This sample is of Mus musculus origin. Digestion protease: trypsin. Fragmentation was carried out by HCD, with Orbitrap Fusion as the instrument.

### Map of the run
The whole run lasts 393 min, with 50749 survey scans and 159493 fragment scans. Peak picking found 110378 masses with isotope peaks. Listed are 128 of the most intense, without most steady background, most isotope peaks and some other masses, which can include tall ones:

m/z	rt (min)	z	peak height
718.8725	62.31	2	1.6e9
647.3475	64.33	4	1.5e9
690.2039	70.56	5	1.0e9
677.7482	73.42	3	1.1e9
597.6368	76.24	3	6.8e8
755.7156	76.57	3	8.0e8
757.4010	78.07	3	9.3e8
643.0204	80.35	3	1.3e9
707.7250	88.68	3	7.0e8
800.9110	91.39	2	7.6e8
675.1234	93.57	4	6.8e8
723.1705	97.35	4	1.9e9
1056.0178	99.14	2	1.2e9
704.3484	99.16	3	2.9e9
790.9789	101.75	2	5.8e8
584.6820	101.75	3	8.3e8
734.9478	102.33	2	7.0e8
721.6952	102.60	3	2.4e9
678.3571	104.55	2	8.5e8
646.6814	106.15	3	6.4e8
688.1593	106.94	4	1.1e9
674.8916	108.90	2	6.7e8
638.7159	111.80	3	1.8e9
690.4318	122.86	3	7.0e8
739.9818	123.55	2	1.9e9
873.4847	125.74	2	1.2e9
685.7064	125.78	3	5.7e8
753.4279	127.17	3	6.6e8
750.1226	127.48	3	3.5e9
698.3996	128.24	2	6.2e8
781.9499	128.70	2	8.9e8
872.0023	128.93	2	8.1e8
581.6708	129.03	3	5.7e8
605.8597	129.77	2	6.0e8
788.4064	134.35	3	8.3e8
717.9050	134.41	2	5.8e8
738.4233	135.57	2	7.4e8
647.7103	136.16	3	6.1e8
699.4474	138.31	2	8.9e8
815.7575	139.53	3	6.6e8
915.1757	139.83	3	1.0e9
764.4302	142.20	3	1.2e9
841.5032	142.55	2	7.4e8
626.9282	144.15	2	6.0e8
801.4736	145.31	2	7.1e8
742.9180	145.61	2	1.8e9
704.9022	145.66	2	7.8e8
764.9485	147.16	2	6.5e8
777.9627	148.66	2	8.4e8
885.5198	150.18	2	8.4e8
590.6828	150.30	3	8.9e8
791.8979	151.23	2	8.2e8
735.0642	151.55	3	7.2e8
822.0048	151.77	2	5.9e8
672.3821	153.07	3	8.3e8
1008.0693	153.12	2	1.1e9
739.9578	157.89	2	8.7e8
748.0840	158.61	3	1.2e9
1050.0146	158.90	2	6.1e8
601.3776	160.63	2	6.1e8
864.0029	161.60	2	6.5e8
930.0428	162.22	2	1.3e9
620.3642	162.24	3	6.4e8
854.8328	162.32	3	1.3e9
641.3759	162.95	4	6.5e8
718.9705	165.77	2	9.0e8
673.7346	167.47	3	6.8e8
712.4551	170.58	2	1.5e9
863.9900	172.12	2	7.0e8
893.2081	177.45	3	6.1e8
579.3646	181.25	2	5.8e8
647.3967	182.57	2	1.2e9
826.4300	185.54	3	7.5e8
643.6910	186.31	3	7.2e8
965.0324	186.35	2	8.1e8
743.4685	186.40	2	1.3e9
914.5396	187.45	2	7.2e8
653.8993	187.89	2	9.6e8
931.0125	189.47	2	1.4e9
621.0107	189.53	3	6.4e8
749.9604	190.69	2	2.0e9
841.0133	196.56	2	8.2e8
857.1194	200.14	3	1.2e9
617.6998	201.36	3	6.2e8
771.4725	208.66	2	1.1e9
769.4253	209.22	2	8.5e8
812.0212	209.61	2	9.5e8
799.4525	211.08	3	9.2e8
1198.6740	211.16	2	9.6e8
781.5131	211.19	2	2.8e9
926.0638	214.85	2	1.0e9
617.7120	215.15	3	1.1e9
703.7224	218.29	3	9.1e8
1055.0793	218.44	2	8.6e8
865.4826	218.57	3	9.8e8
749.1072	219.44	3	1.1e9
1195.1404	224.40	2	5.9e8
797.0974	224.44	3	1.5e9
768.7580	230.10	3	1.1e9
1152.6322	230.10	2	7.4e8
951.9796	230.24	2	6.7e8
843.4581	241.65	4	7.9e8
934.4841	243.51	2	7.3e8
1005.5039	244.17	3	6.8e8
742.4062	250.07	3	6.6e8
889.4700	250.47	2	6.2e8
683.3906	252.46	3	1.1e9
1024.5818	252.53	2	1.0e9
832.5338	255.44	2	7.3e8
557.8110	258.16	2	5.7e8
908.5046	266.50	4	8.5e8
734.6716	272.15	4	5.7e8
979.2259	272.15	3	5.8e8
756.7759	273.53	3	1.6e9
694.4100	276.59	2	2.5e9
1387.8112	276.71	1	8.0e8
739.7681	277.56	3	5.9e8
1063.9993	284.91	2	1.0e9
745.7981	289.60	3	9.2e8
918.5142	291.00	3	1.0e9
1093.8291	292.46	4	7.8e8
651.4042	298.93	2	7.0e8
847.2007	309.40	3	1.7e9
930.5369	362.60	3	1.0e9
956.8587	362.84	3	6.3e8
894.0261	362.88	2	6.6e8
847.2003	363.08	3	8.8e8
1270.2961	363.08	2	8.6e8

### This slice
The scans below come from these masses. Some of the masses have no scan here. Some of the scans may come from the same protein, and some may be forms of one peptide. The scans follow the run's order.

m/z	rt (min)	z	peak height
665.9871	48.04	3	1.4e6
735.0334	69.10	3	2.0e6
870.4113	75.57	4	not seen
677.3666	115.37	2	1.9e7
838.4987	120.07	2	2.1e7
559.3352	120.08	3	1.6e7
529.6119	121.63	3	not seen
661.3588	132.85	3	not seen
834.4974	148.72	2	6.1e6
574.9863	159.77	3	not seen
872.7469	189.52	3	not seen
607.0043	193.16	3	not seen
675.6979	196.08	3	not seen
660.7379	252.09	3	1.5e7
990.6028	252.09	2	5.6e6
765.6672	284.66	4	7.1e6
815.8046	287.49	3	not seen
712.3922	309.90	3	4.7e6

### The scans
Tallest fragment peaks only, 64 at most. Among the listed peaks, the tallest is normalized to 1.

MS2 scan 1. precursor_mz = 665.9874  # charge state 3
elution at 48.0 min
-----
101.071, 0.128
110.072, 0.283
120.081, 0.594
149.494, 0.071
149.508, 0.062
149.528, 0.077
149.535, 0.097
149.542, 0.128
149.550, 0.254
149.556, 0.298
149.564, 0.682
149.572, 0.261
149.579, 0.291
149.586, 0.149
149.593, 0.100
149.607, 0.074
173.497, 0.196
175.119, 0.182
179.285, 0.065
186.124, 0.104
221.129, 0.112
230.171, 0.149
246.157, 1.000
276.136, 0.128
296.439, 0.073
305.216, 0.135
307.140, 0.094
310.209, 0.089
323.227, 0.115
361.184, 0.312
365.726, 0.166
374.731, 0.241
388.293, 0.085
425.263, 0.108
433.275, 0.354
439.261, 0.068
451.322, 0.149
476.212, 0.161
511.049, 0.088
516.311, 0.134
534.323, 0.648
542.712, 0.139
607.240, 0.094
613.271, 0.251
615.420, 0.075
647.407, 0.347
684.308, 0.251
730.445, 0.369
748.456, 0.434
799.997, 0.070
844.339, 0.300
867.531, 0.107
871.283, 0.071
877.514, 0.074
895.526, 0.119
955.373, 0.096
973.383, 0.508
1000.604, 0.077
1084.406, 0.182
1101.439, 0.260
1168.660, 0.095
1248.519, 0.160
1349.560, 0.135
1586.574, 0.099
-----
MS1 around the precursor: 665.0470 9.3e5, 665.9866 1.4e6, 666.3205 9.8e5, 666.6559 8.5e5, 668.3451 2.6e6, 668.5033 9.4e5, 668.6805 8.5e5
Rank 1: [TMTpro]-QTITFQEC[Carbamidomethyl]AHDDAR
Posterior probability: 99%
Explained peaks:
| m/z | ion |
|---|---|
| 101.07 | Q immonium |
| 110.07 | H immonium |
| 120.08 | F immonium |
| 175.12 | y1 |
| 246.16 | y2 |
| 276.14 | internal FQ |
| 305.22 | tag ion |
| 307.14 | y5 2+ |
| 361.18 | y3 |
| 433.28 | b1 |
| 476.21 | y4 |
| 516.31 | b2-H2O |
| 534.32 | b2 |
| 542.71 | y9-NH3 2+ |
| 613.27 | y5 |
| 647.41 | b3 |
| 684.31 | y6 |
| 730.45 | b4-H2O |
| 748.46 | b4 |
| 844.34 | y7 |
| 867.53 | a5 |
| 877.51 | b5-H2O |
| 895.53 | b5 |
| 955.37 | y8-H2O |
| 973.38 | y8 |
| 1084.41 | y9-NH3 |
| 1101.44 | y9 |
| 1248.52 | y10 |
| 1349.56 | y11 |

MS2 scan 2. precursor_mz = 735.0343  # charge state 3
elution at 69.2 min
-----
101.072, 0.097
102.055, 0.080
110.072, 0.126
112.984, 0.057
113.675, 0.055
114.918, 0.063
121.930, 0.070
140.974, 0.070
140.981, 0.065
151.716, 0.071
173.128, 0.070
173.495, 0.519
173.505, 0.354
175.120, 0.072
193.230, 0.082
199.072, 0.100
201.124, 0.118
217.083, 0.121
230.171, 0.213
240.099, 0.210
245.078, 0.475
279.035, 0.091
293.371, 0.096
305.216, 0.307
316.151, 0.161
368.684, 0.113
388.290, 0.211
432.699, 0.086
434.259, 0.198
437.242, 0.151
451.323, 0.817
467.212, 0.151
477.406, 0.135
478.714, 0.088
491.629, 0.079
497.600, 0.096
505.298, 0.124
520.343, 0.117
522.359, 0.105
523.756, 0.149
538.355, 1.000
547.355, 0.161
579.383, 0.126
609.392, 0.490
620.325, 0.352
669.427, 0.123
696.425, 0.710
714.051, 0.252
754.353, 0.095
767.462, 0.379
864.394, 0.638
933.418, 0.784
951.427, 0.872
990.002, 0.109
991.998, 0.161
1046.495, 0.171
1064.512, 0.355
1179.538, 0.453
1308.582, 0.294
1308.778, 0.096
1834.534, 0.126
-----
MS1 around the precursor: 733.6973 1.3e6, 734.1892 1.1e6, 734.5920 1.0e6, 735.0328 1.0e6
Rank 1: [TMTpro]-EADDESLDEQASASK[TMTpro]
Posterior probability: 99%
Explained peaks:
| m/z | ion |
|---|---|
| 101.07 | Q immonium |
| 102.06 | E immonium |
| 173.13 | internal SL-CO |
| 199.07 | internal ES-H2O |
| 201.12 | internal SL |
| 217.08 | internal ES |
| 245.08 | internal DE |
| 305.22 | tag ion |
| 316.15 | internal SLD |
| 434.26 | b1 |
| 451.32 | y1 |
| 505.30 | b2 |
| 520.34 | y2-H2O |
| 538.36 | y2 |
| 609.39 | y3 |
| 620.33 | b3 |
| 696.43 | y4 |
| 767.46 | y5 |
| 864.39 | b5 |
| 933.42 | b6-H2O |
| 951.43 | b6 |
| 1046.50 | b7-H2O |
| 1064.51 | b7 |
| 1179.54 | b8 |
| 1308.58 | b9 |

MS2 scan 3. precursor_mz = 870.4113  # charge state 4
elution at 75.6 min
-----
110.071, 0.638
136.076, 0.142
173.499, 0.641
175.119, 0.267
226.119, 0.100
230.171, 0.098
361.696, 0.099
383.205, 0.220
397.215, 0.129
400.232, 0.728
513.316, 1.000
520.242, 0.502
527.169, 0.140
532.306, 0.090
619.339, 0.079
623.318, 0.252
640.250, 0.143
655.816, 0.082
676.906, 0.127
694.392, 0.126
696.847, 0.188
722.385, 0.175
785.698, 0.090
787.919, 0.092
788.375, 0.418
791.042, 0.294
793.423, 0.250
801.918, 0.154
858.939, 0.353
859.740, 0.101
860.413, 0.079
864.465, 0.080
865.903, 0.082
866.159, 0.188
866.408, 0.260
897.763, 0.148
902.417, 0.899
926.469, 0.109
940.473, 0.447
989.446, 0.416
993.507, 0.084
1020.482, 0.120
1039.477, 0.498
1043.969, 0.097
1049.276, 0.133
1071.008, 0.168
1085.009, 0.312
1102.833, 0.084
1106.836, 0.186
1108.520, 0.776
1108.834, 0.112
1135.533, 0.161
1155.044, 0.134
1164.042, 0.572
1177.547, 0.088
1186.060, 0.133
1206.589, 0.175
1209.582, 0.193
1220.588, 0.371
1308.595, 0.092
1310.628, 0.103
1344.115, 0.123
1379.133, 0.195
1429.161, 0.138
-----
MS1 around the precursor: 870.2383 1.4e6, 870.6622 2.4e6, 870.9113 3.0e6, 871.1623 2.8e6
Rank 1: [TMTpro]-GTC[Carbamidomethyl]VAAEDQRPINYC[Carbamidomethyl]ETGLHNC[Carbamidomethyl]DIPQR
Posterior probability: 99%
Explained peaks:
| m/z | ion |
|---|---|
| 110.07 | H immonium |
| 136.08 | Y immonium |
| 175.12 | y1 |
| 226.12 | internal PQ |
| 383.21 | y3-NH3 |
| 400.23 | y3 |
| 513.32 | y4 |
| 520.24 | y8 2+ |
| 527.17 | internal HNC[Carbamidomethyl]D |
| 623.32 | b3 |
| 655.82 | y11 2+ |
| 694.39 | a4 |
| 696.85 | b10 2+ |
| 722.39 | b4 |
| 788.38 | y6 |
| 791.04 | y19 3+ |
| 793.42 | b5 |
| 801.92 | b12 2+ |
| 858.94 | b13 2+ |
| 859.74 | b20 3+ |
| 864.47 | b6 |
| 865.90 | parent-H2O 4+ |
| 866.16 | parent-NH3 4+ |
| 866.41 | parent-NH3 4+ isotope |
| 897.76 | b21 3+ |
| 902.42 | y7 |
| 940.47 | b14 2+ |
| 989.45 | b23 3+ |
| 993.51 | b7 |
| 1020.48 | b15 2+ |
| 1039.48 | y8 |
| 1043.97 | y17 2+ |
| 1085.01 | b16 2+ |
| 1108.52 | b8 |
| 1135.53 | b17 2+ |
| 1155.04 | b18-H2O 2+ |
| 1164.04 | b18 2+ |
| 1177.55 | y19-NH3 2+ |
| 1186.06 | y19 2+ |
| 1209.58 | y10 |
| 1220.59 | b19 2+ |
| 1310.63 | y11 |
| 1379.13 | y23 2+ |

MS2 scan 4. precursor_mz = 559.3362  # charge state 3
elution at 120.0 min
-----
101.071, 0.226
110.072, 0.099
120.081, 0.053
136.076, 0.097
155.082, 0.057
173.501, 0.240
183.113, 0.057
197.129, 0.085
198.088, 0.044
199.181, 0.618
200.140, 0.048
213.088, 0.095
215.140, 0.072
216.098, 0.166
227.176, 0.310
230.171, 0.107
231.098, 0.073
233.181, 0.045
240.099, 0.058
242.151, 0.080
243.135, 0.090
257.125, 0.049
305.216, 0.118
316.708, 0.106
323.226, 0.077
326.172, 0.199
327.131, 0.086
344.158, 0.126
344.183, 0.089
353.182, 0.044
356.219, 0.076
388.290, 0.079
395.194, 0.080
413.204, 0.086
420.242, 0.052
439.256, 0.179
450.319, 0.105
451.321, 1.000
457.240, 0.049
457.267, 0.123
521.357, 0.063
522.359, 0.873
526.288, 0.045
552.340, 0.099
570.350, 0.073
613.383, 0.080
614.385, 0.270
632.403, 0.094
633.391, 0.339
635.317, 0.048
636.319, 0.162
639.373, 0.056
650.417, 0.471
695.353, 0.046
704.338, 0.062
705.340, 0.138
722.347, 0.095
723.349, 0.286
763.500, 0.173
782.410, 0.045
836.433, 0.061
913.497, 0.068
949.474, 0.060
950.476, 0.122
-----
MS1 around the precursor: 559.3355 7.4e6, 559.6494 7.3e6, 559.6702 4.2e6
Rank 1: IIETLSQQLQAK[TMTpro]
Posterior probability: 99%
Explained peaks:
| m/z | ion |
|---|---|
| 101.07 | Q immonium |
| 197.13 | internal TL-H2O |
| 198.09 | internal SQ-H2O |
| 199.18 | a2 |
| 213.09 | internal ET-H2O |
| 215.14 | internal TL |
| 216.10 | internal SQ |
| 227.18 | b2 |
| 231.10 | internal ET |
| 242.15 | internal QL |
| 243.14 | internal IE |
| 257.13 | internal QQ |
| 305.22 | tag ion |
| 326.17 | internal IET-H2O |
| 344.16 | internal SQQ |
| 344.18 | internal IET |
| 356.22 | b3 |
| 439.26 | b4-H2O |
| 451.32 | y1 |
| 457.24 | internal LSQQ |
| 457.27 | b4 |
| 522.36 | y2 |
| 552.34 | b5-H2O |
| 570.35 | b5 |
| 632.40 | y3-H2O |
| 633.39 | y3-NH3 |
| 639.37 | b6-H2O |
| 650.42 | y3 |
| 763.50 | y4 |
| 913.50 | b8 |

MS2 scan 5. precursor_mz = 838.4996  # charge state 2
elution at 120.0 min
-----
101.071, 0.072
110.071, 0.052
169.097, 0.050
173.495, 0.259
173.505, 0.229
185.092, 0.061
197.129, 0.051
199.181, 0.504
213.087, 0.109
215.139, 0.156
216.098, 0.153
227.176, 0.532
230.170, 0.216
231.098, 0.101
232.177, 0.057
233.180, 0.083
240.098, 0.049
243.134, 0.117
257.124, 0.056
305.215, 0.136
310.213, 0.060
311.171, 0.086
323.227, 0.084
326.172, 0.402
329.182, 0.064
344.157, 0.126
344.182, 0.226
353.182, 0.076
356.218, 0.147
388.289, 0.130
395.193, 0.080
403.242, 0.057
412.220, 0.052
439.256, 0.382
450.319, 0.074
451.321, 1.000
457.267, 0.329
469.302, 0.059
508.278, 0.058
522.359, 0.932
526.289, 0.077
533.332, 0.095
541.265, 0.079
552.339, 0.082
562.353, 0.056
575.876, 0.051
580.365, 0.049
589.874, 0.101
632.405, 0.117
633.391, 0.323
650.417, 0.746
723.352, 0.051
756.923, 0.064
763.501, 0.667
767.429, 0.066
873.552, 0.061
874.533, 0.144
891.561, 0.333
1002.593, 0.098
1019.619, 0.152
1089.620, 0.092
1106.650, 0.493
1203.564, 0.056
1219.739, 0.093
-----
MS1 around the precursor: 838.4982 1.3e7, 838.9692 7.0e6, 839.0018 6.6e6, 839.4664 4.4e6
The same neutral mass as scan 4, at another charge and at about the same time. The peaks in common include scan 4's b2, b3, b4, y1, y2, y3 and y4.
Rank 1: IIETLSQQLQAK[TMTpro]
Posterior probability: 99%
Explained peaks:
| m/z | ion |
|---|---|
| 101.07 | Q immonium |
| 197.13 | internal TL-H2O |
| 199.18 | a2 |
| 213.09 | internal ET-H2O |
| 215.14 | internal TL |
| 216.10 | internal SQ |
| 227.18 | b2 |
| 231.10 | internal ET |
| 243.13 | internal IE |
| 257.12 | internal QQ |
| 305.22 | tag ion |
| 311.17 | internal LSQ-H2O |
| 326.17 | internal IET-H2O |
| 329.18 | internal LSQ |
| 344.16 | internal SQQ |
| 344.18 | internal IET |
| 356.22 | b3 |
| 439.26 | b4-H2O |
| 451.32 | y1 |
| 457.27 | b4 |
| 522.36 | y2 |
| 552.34 | b5-H2O |
| 632.41 | y3-H2O |
| 633.39 | y3-NH3 |
| 650.42 | y3 |
| 763.50 | y4 |
| 767.43 | b7-H2O |
| 874.53 | y5-NH3 |
| 891.56 | y5 |
| 1002.59 | y6-NH3 |
| 1019.62 | y6 |
| 1089.62 | y7-NH3 |
| 1106.65 | y7 |
| 1219.74 | y8 |

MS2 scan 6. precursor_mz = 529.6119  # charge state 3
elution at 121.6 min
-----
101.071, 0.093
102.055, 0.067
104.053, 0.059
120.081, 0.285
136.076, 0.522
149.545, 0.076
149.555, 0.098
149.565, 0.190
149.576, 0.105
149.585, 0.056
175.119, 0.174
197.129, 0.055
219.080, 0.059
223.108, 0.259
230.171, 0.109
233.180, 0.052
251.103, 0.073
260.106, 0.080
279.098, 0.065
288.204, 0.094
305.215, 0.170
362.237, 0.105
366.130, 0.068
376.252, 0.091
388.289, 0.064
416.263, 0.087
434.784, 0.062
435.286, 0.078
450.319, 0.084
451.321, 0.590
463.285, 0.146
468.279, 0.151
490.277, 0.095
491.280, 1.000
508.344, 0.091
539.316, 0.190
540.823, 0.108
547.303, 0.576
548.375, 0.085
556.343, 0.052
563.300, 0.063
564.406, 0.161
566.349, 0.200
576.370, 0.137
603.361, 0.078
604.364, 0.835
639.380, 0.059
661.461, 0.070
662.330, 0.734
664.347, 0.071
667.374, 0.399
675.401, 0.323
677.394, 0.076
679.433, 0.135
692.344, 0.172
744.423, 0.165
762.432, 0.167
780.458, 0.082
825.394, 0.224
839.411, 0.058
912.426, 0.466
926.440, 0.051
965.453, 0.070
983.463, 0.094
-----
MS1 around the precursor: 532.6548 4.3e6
Rank 1: [TMTpro]-GELASYDMQLR
Posterior probability: 99%
Explained peaks:
| m/z | ion |
|---|---|
| 101.07 | Q immonium |
| 102.06 | E immonium |
| 104.05 | M immonium |
| 136.08 | Y immonium |
| 175.12 | y1 |
| 223.11 | internal SY-CO |
| 251.10 | internal SY |
| 260.11 | internal MQ |
| 279.10 | internal YD |
| 288.20 | y2 |
| 305.22 | tag ion |
| 362.24 | b1 |
| 366.13 | internal SYD |
| 416.26 | y3 |
| 463.29 | a2 |
| 491.28 | b2 |
| 547.30 | y4 |
| 576.37 | a3 |
| 604.36 | b3 |
| 662.33 | y5 |
| 675.40 | b4 |
| 744.42 | b5-H2O |
| 762.43 | b5 |
| 825.39 | y6 |
| 912.43 | y7 |
| 965.45 | y8-H2O |
| 983.46 | y8 |

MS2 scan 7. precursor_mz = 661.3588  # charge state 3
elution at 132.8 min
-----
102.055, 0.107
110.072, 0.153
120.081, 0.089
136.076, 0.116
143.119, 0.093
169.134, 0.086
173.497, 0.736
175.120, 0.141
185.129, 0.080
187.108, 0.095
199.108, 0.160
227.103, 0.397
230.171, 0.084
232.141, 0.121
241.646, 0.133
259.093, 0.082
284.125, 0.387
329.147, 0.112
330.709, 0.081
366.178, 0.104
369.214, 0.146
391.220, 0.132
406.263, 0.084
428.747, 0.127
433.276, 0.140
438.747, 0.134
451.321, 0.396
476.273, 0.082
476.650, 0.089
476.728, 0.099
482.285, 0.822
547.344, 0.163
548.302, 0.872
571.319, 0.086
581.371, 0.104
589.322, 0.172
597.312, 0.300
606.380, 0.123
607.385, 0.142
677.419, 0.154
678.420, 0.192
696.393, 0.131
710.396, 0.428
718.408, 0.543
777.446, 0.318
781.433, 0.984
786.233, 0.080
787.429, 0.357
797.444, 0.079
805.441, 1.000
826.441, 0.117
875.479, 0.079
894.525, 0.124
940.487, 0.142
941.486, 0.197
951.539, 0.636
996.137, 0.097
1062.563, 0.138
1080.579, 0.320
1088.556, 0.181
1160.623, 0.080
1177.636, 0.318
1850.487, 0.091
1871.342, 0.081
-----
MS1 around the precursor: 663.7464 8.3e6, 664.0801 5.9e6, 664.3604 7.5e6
Rank 1: [TMTpro]-QDLGSPEGIALDHLGR
Posterior probability: 99%
Explained peaks:
| m/z | ion |
|---|---|
| 102.06 | E immonium |
| 110.07 | H immonium |
| 175.12 | y1 |
| 185.13 | internal IA |
| 199.11 | internal PE-CO |
| 227.10 | internal PE |
| 232.14 | y2 |
| 241.65 | y4 2+ |
| 284.13 | internal PEG |
| 366.18 | internal LDH |
| 391.22 | y7 2+ |
| 433.28 | b1 |
| 476.27 | y9 2+ |
| 482.29 | y4 |
| 548.30 | b2 |
| 589.32 | y11 2+ |
| 597.31 | y5 |
| 710.40 | y6 |
| 718.41 | b4 |
| 777.45 | a5 |
| 781.43 | y7 |
| 787.43 | b5-H2O |
| 805.44 | b5 |
| 894.53 | y8 |
| 951.54 | y9 |
| 1062.56 | y10-H2O |
| 1080.58 | y10 |
| 1088.56 | b8 |
| 1177.64 | y11 |

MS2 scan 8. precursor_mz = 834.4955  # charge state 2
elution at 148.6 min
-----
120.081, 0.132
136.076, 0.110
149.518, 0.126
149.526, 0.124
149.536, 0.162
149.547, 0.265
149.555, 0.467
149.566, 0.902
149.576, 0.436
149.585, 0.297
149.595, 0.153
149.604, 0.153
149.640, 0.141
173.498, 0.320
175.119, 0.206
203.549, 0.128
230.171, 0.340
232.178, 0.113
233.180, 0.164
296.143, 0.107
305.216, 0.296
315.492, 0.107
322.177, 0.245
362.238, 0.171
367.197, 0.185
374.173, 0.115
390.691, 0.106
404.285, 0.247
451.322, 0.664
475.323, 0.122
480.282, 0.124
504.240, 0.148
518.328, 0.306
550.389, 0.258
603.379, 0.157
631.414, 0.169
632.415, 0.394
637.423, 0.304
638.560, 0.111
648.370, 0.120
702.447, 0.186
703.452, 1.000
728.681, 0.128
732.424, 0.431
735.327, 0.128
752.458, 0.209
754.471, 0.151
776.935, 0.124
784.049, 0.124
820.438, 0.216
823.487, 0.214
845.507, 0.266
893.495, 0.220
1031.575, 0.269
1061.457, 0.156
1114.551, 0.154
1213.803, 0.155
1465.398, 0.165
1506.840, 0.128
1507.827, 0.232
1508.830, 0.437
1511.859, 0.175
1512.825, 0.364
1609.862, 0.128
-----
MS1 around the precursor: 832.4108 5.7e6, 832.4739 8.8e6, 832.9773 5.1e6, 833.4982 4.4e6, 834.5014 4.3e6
Rank 1: [TMTpro]-GIQEIADSVK[TMTpro]
Posterior probability: 99%
Explained peaks:
| m/z | ion |
|---|---|
| 305.22 | tag ion |
| 362.24 | b1 |
| 451.32 | y1 |
| 475.32 | b2 |
| 550.39 | y2 |
| 603.38 | b3 |
| 637.42 | y3 |
| 732.42 | b4 |
| 752.46 | y4 |
| 823.49 | y5 |
| 845.51 | b5 |
| 1031.58 | b7 |

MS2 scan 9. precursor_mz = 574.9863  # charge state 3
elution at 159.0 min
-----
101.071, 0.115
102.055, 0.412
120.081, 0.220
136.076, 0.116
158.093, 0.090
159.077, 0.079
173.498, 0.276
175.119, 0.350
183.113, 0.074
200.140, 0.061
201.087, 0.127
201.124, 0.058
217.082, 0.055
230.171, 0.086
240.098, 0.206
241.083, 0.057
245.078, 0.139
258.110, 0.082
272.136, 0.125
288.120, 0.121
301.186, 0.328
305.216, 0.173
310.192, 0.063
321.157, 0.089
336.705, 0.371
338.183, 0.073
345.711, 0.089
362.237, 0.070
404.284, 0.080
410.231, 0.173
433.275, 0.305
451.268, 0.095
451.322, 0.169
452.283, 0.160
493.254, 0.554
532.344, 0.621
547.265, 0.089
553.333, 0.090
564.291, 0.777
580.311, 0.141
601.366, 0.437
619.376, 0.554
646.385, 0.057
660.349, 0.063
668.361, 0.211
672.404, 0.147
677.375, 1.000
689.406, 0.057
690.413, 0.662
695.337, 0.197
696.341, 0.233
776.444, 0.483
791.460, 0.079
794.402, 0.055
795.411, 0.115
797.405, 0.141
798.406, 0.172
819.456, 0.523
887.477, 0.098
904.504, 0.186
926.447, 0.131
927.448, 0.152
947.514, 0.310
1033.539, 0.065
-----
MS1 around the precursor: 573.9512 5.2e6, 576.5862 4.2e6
Rank 1: [TMTpro]-GAVSAEQVIAGFNR
Posterior probability: 99%
Explained peaks:
| m/z | ion |
|---|---|
| 101.07 | Q immonium |
| 102.06 | E immonium |
| 120.08 | F immonium |
| 158.09 | y1-NH3 |
| 159.08 | internal SA |
| 175.12 | y1 |
| 201.09 | internal AE |
| 240.10 | internal EQ-H2O |
| 258.11 | internal EQ |
| 272.14 | y2-NH3 |
| 288.12 | internal SAE |
| 305.22 | tag ion |
| 362.24 | b1 |
| 433.28 | b2 |
| 493.25 | y4 |
| 532.34 | b3 |
| 547.27 | y5-NH3 |
| 564.29 | y5 |
| 601.37 | b4-H2O |
| 619.38 | b4 |
| 660.35 | y6-NH3 |
| 672.40 | b5-H2O |
| 677.38 | y6 |
| 690.41 | b5 |
| 776.44 | y7 |
| 791.46 | a6 |
| 819.46 | b6 |
| 887.48 | y8-NH3 |
| 904.50 | y8 |
| 947.51 | b7 |
| 1033.54 | y9 |

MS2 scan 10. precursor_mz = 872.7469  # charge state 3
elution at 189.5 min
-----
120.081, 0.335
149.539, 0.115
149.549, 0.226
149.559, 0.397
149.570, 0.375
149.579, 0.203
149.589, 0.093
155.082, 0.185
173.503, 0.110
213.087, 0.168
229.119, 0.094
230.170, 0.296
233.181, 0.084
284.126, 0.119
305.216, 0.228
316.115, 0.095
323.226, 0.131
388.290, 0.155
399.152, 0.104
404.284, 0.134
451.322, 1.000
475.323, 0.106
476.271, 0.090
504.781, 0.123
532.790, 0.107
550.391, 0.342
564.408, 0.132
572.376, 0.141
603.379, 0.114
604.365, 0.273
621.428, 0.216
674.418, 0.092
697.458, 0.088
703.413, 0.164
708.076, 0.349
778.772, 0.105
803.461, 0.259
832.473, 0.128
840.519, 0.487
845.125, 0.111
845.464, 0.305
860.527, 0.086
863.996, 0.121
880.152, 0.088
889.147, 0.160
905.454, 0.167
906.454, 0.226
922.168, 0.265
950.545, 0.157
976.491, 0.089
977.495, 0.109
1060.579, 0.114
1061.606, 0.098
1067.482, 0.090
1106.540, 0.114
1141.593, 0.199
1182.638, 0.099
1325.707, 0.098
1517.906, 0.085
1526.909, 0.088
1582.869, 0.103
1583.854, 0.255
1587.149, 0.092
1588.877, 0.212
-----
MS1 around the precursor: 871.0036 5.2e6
Rank 1: [TMTpro]-GPIMLDEVEC[Carbamidomethyl]TGTESSLASC[Carbamidomethyl]R
Posterior probability: 60%
Explained peaks:
| m/z | ion |
|---|---|
| 305.22 | tag ion |
| 572.38 | b3 |
| 703.41 | b4 |
| 1060.58 | b7 |
| 1067.48 | y10 |

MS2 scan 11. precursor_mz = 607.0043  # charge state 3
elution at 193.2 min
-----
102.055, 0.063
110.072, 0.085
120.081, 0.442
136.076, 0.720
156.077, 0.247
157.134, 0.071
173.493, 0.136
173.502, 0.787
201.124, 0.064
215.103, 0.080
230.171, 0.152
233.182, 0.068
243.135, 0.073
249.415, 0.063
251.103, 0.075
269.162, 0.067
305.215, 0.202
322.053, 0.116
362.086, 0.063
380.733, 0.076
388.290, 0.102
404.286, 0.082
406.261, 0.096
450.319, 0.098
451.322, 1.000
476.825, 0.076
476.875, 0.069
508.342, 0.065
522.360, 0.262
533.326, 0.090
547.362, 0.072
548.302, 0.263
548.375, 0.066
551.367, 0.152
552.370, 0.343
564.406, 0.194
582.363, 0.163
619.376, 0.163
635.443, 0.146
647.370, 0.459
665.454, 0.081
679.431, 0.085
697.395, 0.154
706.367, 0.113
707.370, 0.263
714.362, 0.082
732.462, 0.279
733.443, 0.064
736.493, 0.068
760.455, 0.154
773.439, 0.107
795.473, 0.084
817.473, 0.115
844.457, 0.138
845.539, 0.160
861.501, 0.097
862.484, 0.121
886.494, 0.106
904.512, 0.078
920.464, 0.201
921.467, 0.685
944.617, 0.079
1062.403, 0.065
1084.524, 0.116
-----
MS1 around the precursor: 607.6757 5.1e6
Rank 1: [TMTpro]-ENVLGSAFDMK[TMTpro]
Posterior probability: 99%
Explained peaks:
| m/z | ion |
|---|---|
| 102.06 | E immonium |
| 120.08 | F immonium |
| 305.22 | tag ion |
| 406.26 | a1 |
| 451.32 | y1 |
| 548.30 | b2 |
| 582.36 | y2 |
| 619.38 | a3 |
| 647.37 | b3 |
| 697.40 | y3 |
| 732.46 | a4 |
| 760.46 | b4 |
| 817.47 | b5 |
| 844.46 | y4 |
| 886.49 | b6-H2O |
| 904.51 | b6 |

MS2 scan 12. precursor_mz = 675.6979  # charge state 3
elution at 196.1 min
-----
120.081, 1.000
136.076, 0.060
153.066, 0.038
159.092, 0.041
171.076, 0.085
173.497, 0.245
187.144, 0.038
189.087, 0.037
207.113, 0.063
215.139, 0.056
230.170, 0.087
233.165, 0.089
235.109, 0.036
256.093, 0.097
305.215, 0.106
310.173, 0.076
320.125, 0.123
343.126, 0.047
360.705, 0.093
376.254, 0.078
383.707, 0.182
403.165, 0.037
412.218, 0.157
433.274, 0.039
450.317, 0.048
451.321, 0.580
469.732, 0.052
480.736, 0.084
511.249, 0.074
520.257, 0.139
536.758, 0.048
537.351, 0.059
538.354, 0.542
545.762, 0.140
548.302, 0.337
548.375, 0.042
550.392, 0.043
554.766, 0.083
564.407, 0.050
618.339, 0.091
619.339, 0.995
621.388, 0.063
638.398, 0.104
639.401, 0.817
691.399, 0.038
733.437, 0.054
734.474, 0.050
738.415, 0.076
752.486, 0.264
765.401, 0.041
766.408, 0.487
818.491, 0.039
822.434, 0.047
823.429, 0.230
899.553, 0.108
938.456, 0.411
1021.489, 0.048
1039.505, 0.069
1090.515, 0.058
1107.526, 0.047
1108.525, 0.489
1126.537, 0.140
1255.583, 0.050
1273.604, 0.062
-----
Rank 1: [TMTpro]-AGDAFGDTSFLTSK[TMTpro]
Posterior probability: 99%
Explained peaks:
| m/z | ion |
|---|---|
| 120.08 | F immonium |
| 171.08 | internal TS-H2O |
| 187.14 | internal LT-CO |
| 189.09 | internal TS |
| 207.11 | internal SF-CO |
| 215.14 | internal LT |
| 235.11 | internal SF |
| 305.22 | tag ion |
| 320.13 | internal FGD |
| 376.25 | b1 |
| 433.27 | b2 |
| 451.32 | y1 |
| 538.35 | y2 |
| 548.30 | b3 |
| 619.34 | b4 |
| 621.39 | y3-H2O |
| 639.40 | y3 |
| 734.47 | y4-H2O |
| 738.42 | a5 |
| 752.49 | y4 |
| 766.41 | b5 |
| 823.43 | b6 |
| 899.55 | y5 |
| 938.46 | b7 |
| 1021.49 | b8-H2O |
| 1039.51 | b8 |
| 1108.53 | b9-H2O |
| 1126.54 | b9 |
| 1255.58 | b10-H2O |
| 1273.60 | b10 |

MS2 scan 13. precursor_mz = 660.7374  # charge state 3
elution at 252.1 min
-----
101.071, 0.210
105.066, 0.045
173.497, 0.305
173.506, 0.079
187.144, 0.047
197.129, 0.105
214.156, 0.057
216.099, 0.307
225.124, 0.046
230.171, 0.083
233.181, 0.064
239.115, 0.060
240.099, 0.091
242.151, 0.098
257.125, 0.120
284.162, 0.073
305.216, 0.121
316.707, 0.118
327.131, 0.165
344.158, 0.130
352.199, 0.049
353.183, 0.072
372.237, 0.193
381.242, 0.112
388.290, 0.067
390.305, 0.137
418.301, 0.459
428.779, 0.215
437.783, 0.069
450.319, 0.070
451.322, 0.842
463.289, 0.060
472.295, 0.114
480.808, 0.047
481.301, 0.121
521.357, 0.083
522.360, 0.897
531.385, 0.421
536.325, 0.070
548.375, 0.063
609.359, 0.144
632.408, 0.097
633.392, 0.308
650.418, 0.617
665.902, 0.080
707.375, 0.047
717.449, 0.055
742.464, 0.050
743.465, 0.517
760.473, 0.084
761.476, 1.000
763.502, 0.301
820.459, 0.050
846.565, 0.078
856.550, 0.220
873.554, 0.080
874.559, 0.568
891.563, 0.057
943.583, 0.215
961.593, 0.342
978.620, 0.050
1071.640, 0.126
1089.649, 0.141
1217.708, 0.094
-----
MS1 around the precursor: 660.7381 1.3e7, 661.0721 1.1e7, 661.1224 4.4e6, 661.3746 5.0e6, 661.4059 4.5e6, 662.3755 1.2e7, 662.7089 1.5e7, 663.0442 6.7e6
Relative to scan 4, this peptide measures about 304.20 Da heavier. Recurring here: scan 4's y1, y2, y3 and y4. Moved by the same mass: that scan's b2 to 531.39, b4 to 761.48, b5 to 874.56, b8 to 1217.71.
Rank 1: [TMTpro]-IIETLSQQLQAK[TMTpro]
Posterior probability: 99%
Explained peaks:
| m/z | ion |
|---|---|
| 101.07 | Q immonium |
| 214.16 | internal QL-CO |
| 216.10 | internal SQ |
| 242.15 | internal QL |
| 257.13 | internal QQ |
| 305.22 | tag ion |
| 344.16 | internal SQQ |
| 390.31 | a1 |
| 418.30 | b1 |
| 451.32 | y1 |
| 522.36 | y2 |
| 531.39 | b2 |
| 632.41 | y3-H2O |
| 633.39 | y3-NH3 |
| 650.42 | y3 |
| 743.47 | b4-H2O |
| 761.48 | b4 |
| 763.50 | y4 |
| 846.57 | a5 |
| 856.55 | b5-H2O |
| 874.56 | b5 |
| 891.56 | y5 |
| 943.58 | b6-H2O |
| 961.59 | b6 |
| 1071.64 | b7-H2O |
| 1089.65 | b7 |
| 1217.71 | b8 |

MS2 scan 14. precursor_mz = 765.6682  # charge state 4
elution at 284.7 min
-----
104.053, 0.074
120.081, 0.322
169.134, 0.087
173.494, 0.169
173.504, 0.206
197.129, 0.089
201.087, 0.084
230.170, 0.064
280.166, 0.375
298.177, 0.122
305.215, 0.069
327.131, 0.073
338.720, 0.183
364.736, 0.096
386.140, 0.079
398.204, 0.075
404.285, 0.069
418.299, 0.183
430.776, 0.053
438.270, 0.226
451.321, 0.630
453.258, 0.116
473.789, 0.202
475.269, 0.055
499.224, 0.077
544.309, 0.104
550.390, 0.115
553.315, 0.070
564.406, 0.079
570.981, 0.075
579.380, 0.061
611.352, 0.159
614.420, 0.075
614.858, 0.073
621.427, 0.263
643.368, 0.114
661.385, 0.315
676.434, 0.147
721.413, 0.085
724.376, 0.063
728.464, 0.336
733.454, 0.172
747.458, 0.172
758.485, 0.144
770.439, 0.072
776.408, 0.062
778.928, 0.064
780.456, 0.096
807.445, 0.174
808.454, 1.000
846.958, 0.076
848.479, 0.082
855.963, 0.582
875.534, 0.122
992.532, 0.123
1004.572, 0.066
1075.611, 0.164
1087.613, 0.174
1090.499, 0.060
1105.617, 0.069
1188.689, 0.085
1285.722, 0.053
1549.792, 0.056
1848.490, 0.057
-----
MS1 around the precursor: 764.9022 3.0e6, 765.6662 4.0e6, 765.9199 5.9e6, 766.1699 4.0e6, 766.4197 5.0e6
Rank 1: [TMTpro]-VEGAFPVTMLPGDGVGPELMHAVK[TMTpro]
Posterior probability: 99%
Explained peaks:
| m/z | ion |
|---|---|
| 104.05 | M immonium |
| 120.08 | F immonium |
| 169.13 | internal PV-CO |
| 197.13 | internal PV |
| 280.17 | internal PVT-H2O |
| 298.18 | internal PVT |
| 305.22 | tag ion |
| 327.13 | internal PGDG |
| 404.29 | b1 |
| 451.32 | y1 |
| 550.39 | y2 |
| 570.98 | y14 3+ |
| 614.86 | y8 2+ |
| 621.43 | y3 |
| 643.37 | y9 2+ |
| 661.39 | b4 |
| 721.41 | y11 2+ |
| 758.49 | y4 |
| 778.93 | y12 2+ |
| 780.46 | a5 |
| 807.45 | y13 2+ |
| 808.45 | b5 |
| 846.96 | y14-H2O 2+ |
| 855.96 | y14 2+ |
| 1004.57 | b7 |
| 1087.61 | b8-H2O |
| 1105.62 | b8 |
| 1285.72 | y9 |

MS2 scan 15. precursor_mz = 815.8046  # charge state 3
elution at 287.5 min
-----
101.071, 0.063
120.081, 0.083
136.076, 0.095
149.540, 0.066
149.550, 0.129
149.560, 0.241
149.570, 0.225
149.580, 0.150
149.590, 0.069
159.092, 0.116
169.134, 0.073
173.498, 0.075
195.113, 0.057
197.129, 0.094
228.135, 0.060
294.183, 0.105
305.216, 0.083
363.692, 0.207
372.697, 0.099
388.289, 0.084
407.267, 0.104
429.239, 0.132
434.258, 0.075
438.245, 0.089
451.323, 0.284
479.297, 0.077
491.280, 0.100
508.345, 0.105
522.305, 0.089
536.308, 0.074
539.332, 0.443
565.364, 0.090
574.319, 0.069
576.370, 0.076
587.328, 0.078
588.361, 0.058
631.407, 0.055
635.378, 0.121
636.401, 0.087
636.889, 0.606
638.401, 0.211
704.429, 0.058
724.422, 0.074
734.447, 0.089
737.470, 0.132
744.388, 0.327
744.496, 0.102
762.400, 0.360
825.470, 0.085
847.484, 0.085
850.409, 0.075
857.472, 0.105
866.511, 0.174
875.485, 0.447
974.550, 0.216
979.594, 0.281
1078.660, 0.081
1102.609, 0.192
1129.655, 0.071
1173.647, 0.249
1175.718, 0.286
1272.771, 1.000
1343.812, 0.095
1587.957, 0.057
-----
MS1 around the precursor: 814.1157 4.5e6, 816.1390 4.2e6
Rank 1: [TMTpro]-EGPSSIVQAPPVLEVVPPLGR
Posterior probability: 99%
Explained peaks:
| m/z | ion |
|---|---|
| 101.07 | Q immonium |
| 169.13 | internal PV-CO |
| 195.11 | internal PP |
| 197.13 | internal PV |
| 228.14 | internal VQ |
| 294.18 | internal PPV |
| 305.22 | tag ion |
| 407.27 | internal PPVL |
| 434.26 | b1 |
| 491.28 | b2 |
| 522.31 | y5-NH3 |
| 536.31 | internal PPVLE |
| 539.33 | y5 |
| 588.36 | y11 2+ |
| 635.38 | internal PPVLEV |
| 636.89 | y12 2+ |
| 638.40 | y6 |
| 737.47 | y7 |
| 744.39 | b5-H2O |
| 762.40 | b5 |
| 847.48 | a6 |
| 857.47 | b6-H2O |
| 866.51 | y8 |
| 875.49 | b6 |
| 974.55 | b7 |
| 979.59 | y9 |
| 1078.66 | y10 |
| 1102.61 | b8 |
| 1173.65 | b9 |
| 1175.72 | y11 |
| 1272.77 | y12 |
| 1343.81 | y13 |

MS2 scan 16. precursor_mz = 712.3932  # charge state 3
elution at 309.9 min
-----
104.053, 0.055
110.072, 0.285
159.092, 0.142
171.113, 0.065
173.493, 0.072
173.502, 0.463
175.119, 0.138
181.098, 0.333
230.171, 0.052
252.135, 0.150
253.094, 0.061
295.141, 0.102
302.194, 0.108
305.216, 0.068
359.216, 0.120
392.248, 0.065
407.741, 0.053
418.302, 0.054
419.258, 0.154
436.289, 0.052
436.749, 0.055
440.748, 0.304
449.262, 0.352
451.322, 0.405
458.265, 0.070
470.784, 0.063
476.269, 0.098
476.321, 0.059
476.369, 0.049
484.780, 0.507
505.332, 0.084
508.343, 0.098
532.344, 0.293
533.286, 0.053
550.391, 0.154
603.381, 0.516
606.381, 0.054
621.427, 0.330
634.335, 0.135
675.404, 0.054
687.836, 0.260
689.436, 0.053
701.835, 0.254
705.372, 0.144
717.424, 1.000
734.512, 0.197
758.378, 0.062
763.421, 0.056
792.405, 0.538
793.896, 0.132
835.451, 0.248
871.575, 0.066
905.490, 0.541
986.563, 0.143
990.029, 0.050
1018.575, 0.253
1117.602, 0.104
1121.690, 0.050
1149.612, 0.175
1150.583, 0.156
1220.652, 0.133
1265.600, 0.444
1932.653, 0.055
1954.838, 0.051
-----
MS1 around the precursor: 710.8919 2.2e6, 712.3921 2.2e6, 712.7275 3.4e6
Rank 1: [TMTpro]-NIANPTAMLLSATNMLR
Posterior probability: 99%
Explained peaks:
| m/z | ion |
|---|---|
| 104.05 | M immonium |
| 175.12 | y1 |
| 305.22 | tag ion |
| 419.26 | b1 |
| 532.34 | b2 |
| 533.29 | y4 |
| 603.38 | b3 |
| 634.34 | y5 |
| 705.37 | y6 |
| 717.42 | b4 |
| 792.41 | y7 |
| 905.49 | y8 |
| 986.56 | b7 |
| 1018.58 | y9 |
| 1117.60 | b8 |
| 1149.61 | y10 |
| 1220.65 | y11 |
Likely co-fragmented peptide: [TMTpro]-SLTNDWEDHLAVK[TMTpro], 3+, precursor 712.73. Ions: y1 451.32, b2 505.33, y2 550.39, b3 606.38, y3 621.43, y4 734.51, b5 835.45, y5 871.58, b8 1265.60

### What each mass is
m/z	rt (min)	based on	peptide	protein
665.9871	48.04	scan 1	[TMTpro]-QTITFQEC[Carbamidomethyl]AHDDAR	Nid1
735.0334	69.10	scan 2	[TMTpro]-EADDESLDEQASASK[TMTpro]	Cdc42ep4
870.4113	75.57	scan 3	[TMTpro]-GTC[Carbamidomethyl]VAAEDQRPINYC[Carbamidomethyl]ETGLHNC[Carbamidomethyl]DIPQR	Nid1
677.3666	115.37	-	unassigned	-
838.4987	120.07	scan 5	IIETLSQQLQAK[TMTpro]	Pfdn2
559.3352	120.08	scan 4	IIETLSQQLQAK[TMTpro]	Pfdn2
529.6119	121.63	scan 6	[TMTpro]-GELASYDMQLR	Idh3b
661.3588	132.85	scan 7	[TMTpro]-QDLGSPEGIALDHLGR	Nid1
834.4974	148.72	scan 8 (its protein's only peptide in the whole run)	[TMTpro]-GIQEIADSVK[TMTpro]	Pdhx (rests on one peptide)
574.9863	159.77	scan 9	[TMTpro]-GAVSAEQVIAGFNR	Pfdn2
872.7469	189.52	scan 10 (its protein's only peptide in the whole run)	[TMTpro]-GPIMLDEVEC[Carbamidomethyl]TGTESSLASC[Carbamidomethyl]R (uncertain)	Lgals3bp, if the peptide is right (rests on one peptide)
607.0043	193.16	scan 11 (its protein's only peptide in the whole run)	[TMTpro]-ENVLGSAFDMK[TMTpro]	Pla2g7 (rests on one peptide)
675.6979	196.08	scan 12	[TMTpro]-AGDAFGDTSFLTSK[TMTpro]	Cdc42ep4
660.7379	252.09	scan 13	[TMTpro]-IIETLSQQLQAK[TMTpro]	Pfdn2
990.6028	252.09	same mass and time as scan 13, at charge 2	[TMTpro]-IIETLSQQLQAK[TMTpro]	Pfdn2
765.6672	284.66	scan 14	[TMTpro]-VEGAFPVTMLPGDGVGPELMHAVK[TMTpro]	Idh3b
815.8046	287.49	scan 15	[TMTpro]-EGPSSIVQAPPVLEVVPPLGR	Cdc42ep4
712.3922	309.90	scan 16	[TMTpro]-NIANPTAMLLSATNMLR	Idh3b

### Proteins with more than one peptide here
- Scans 1, 3 and 7: 3 peptides of Nidogen-1 (Nid1, P10493). These scans cover residues 609-622, 746-772 and 1016-1031 of its 1245 residues.
- Scans 2, 12 and 15: 3 peptides of Cdc42 effector protein 4 (Cdc42ep4, Q9JM96). These scans cover residues 43-56, 59-73 and 236-256 of its 349 residues.
- Scans 4, 5, 9 and 13: 2 peptides of Prefoldin subunit 2 (Pfdn2, O70591). These scans cover residues 19-32 and 100-111 of its 154 residues.
- Scans 6, 14 and 16: 3 peptides of Isocitrate dehydrogenase [NAD] subunit, mitochondrial (Idh3b, Q91VA7). These scans cover residues 44-67, 122-132 and 317-333 of its 384 residues.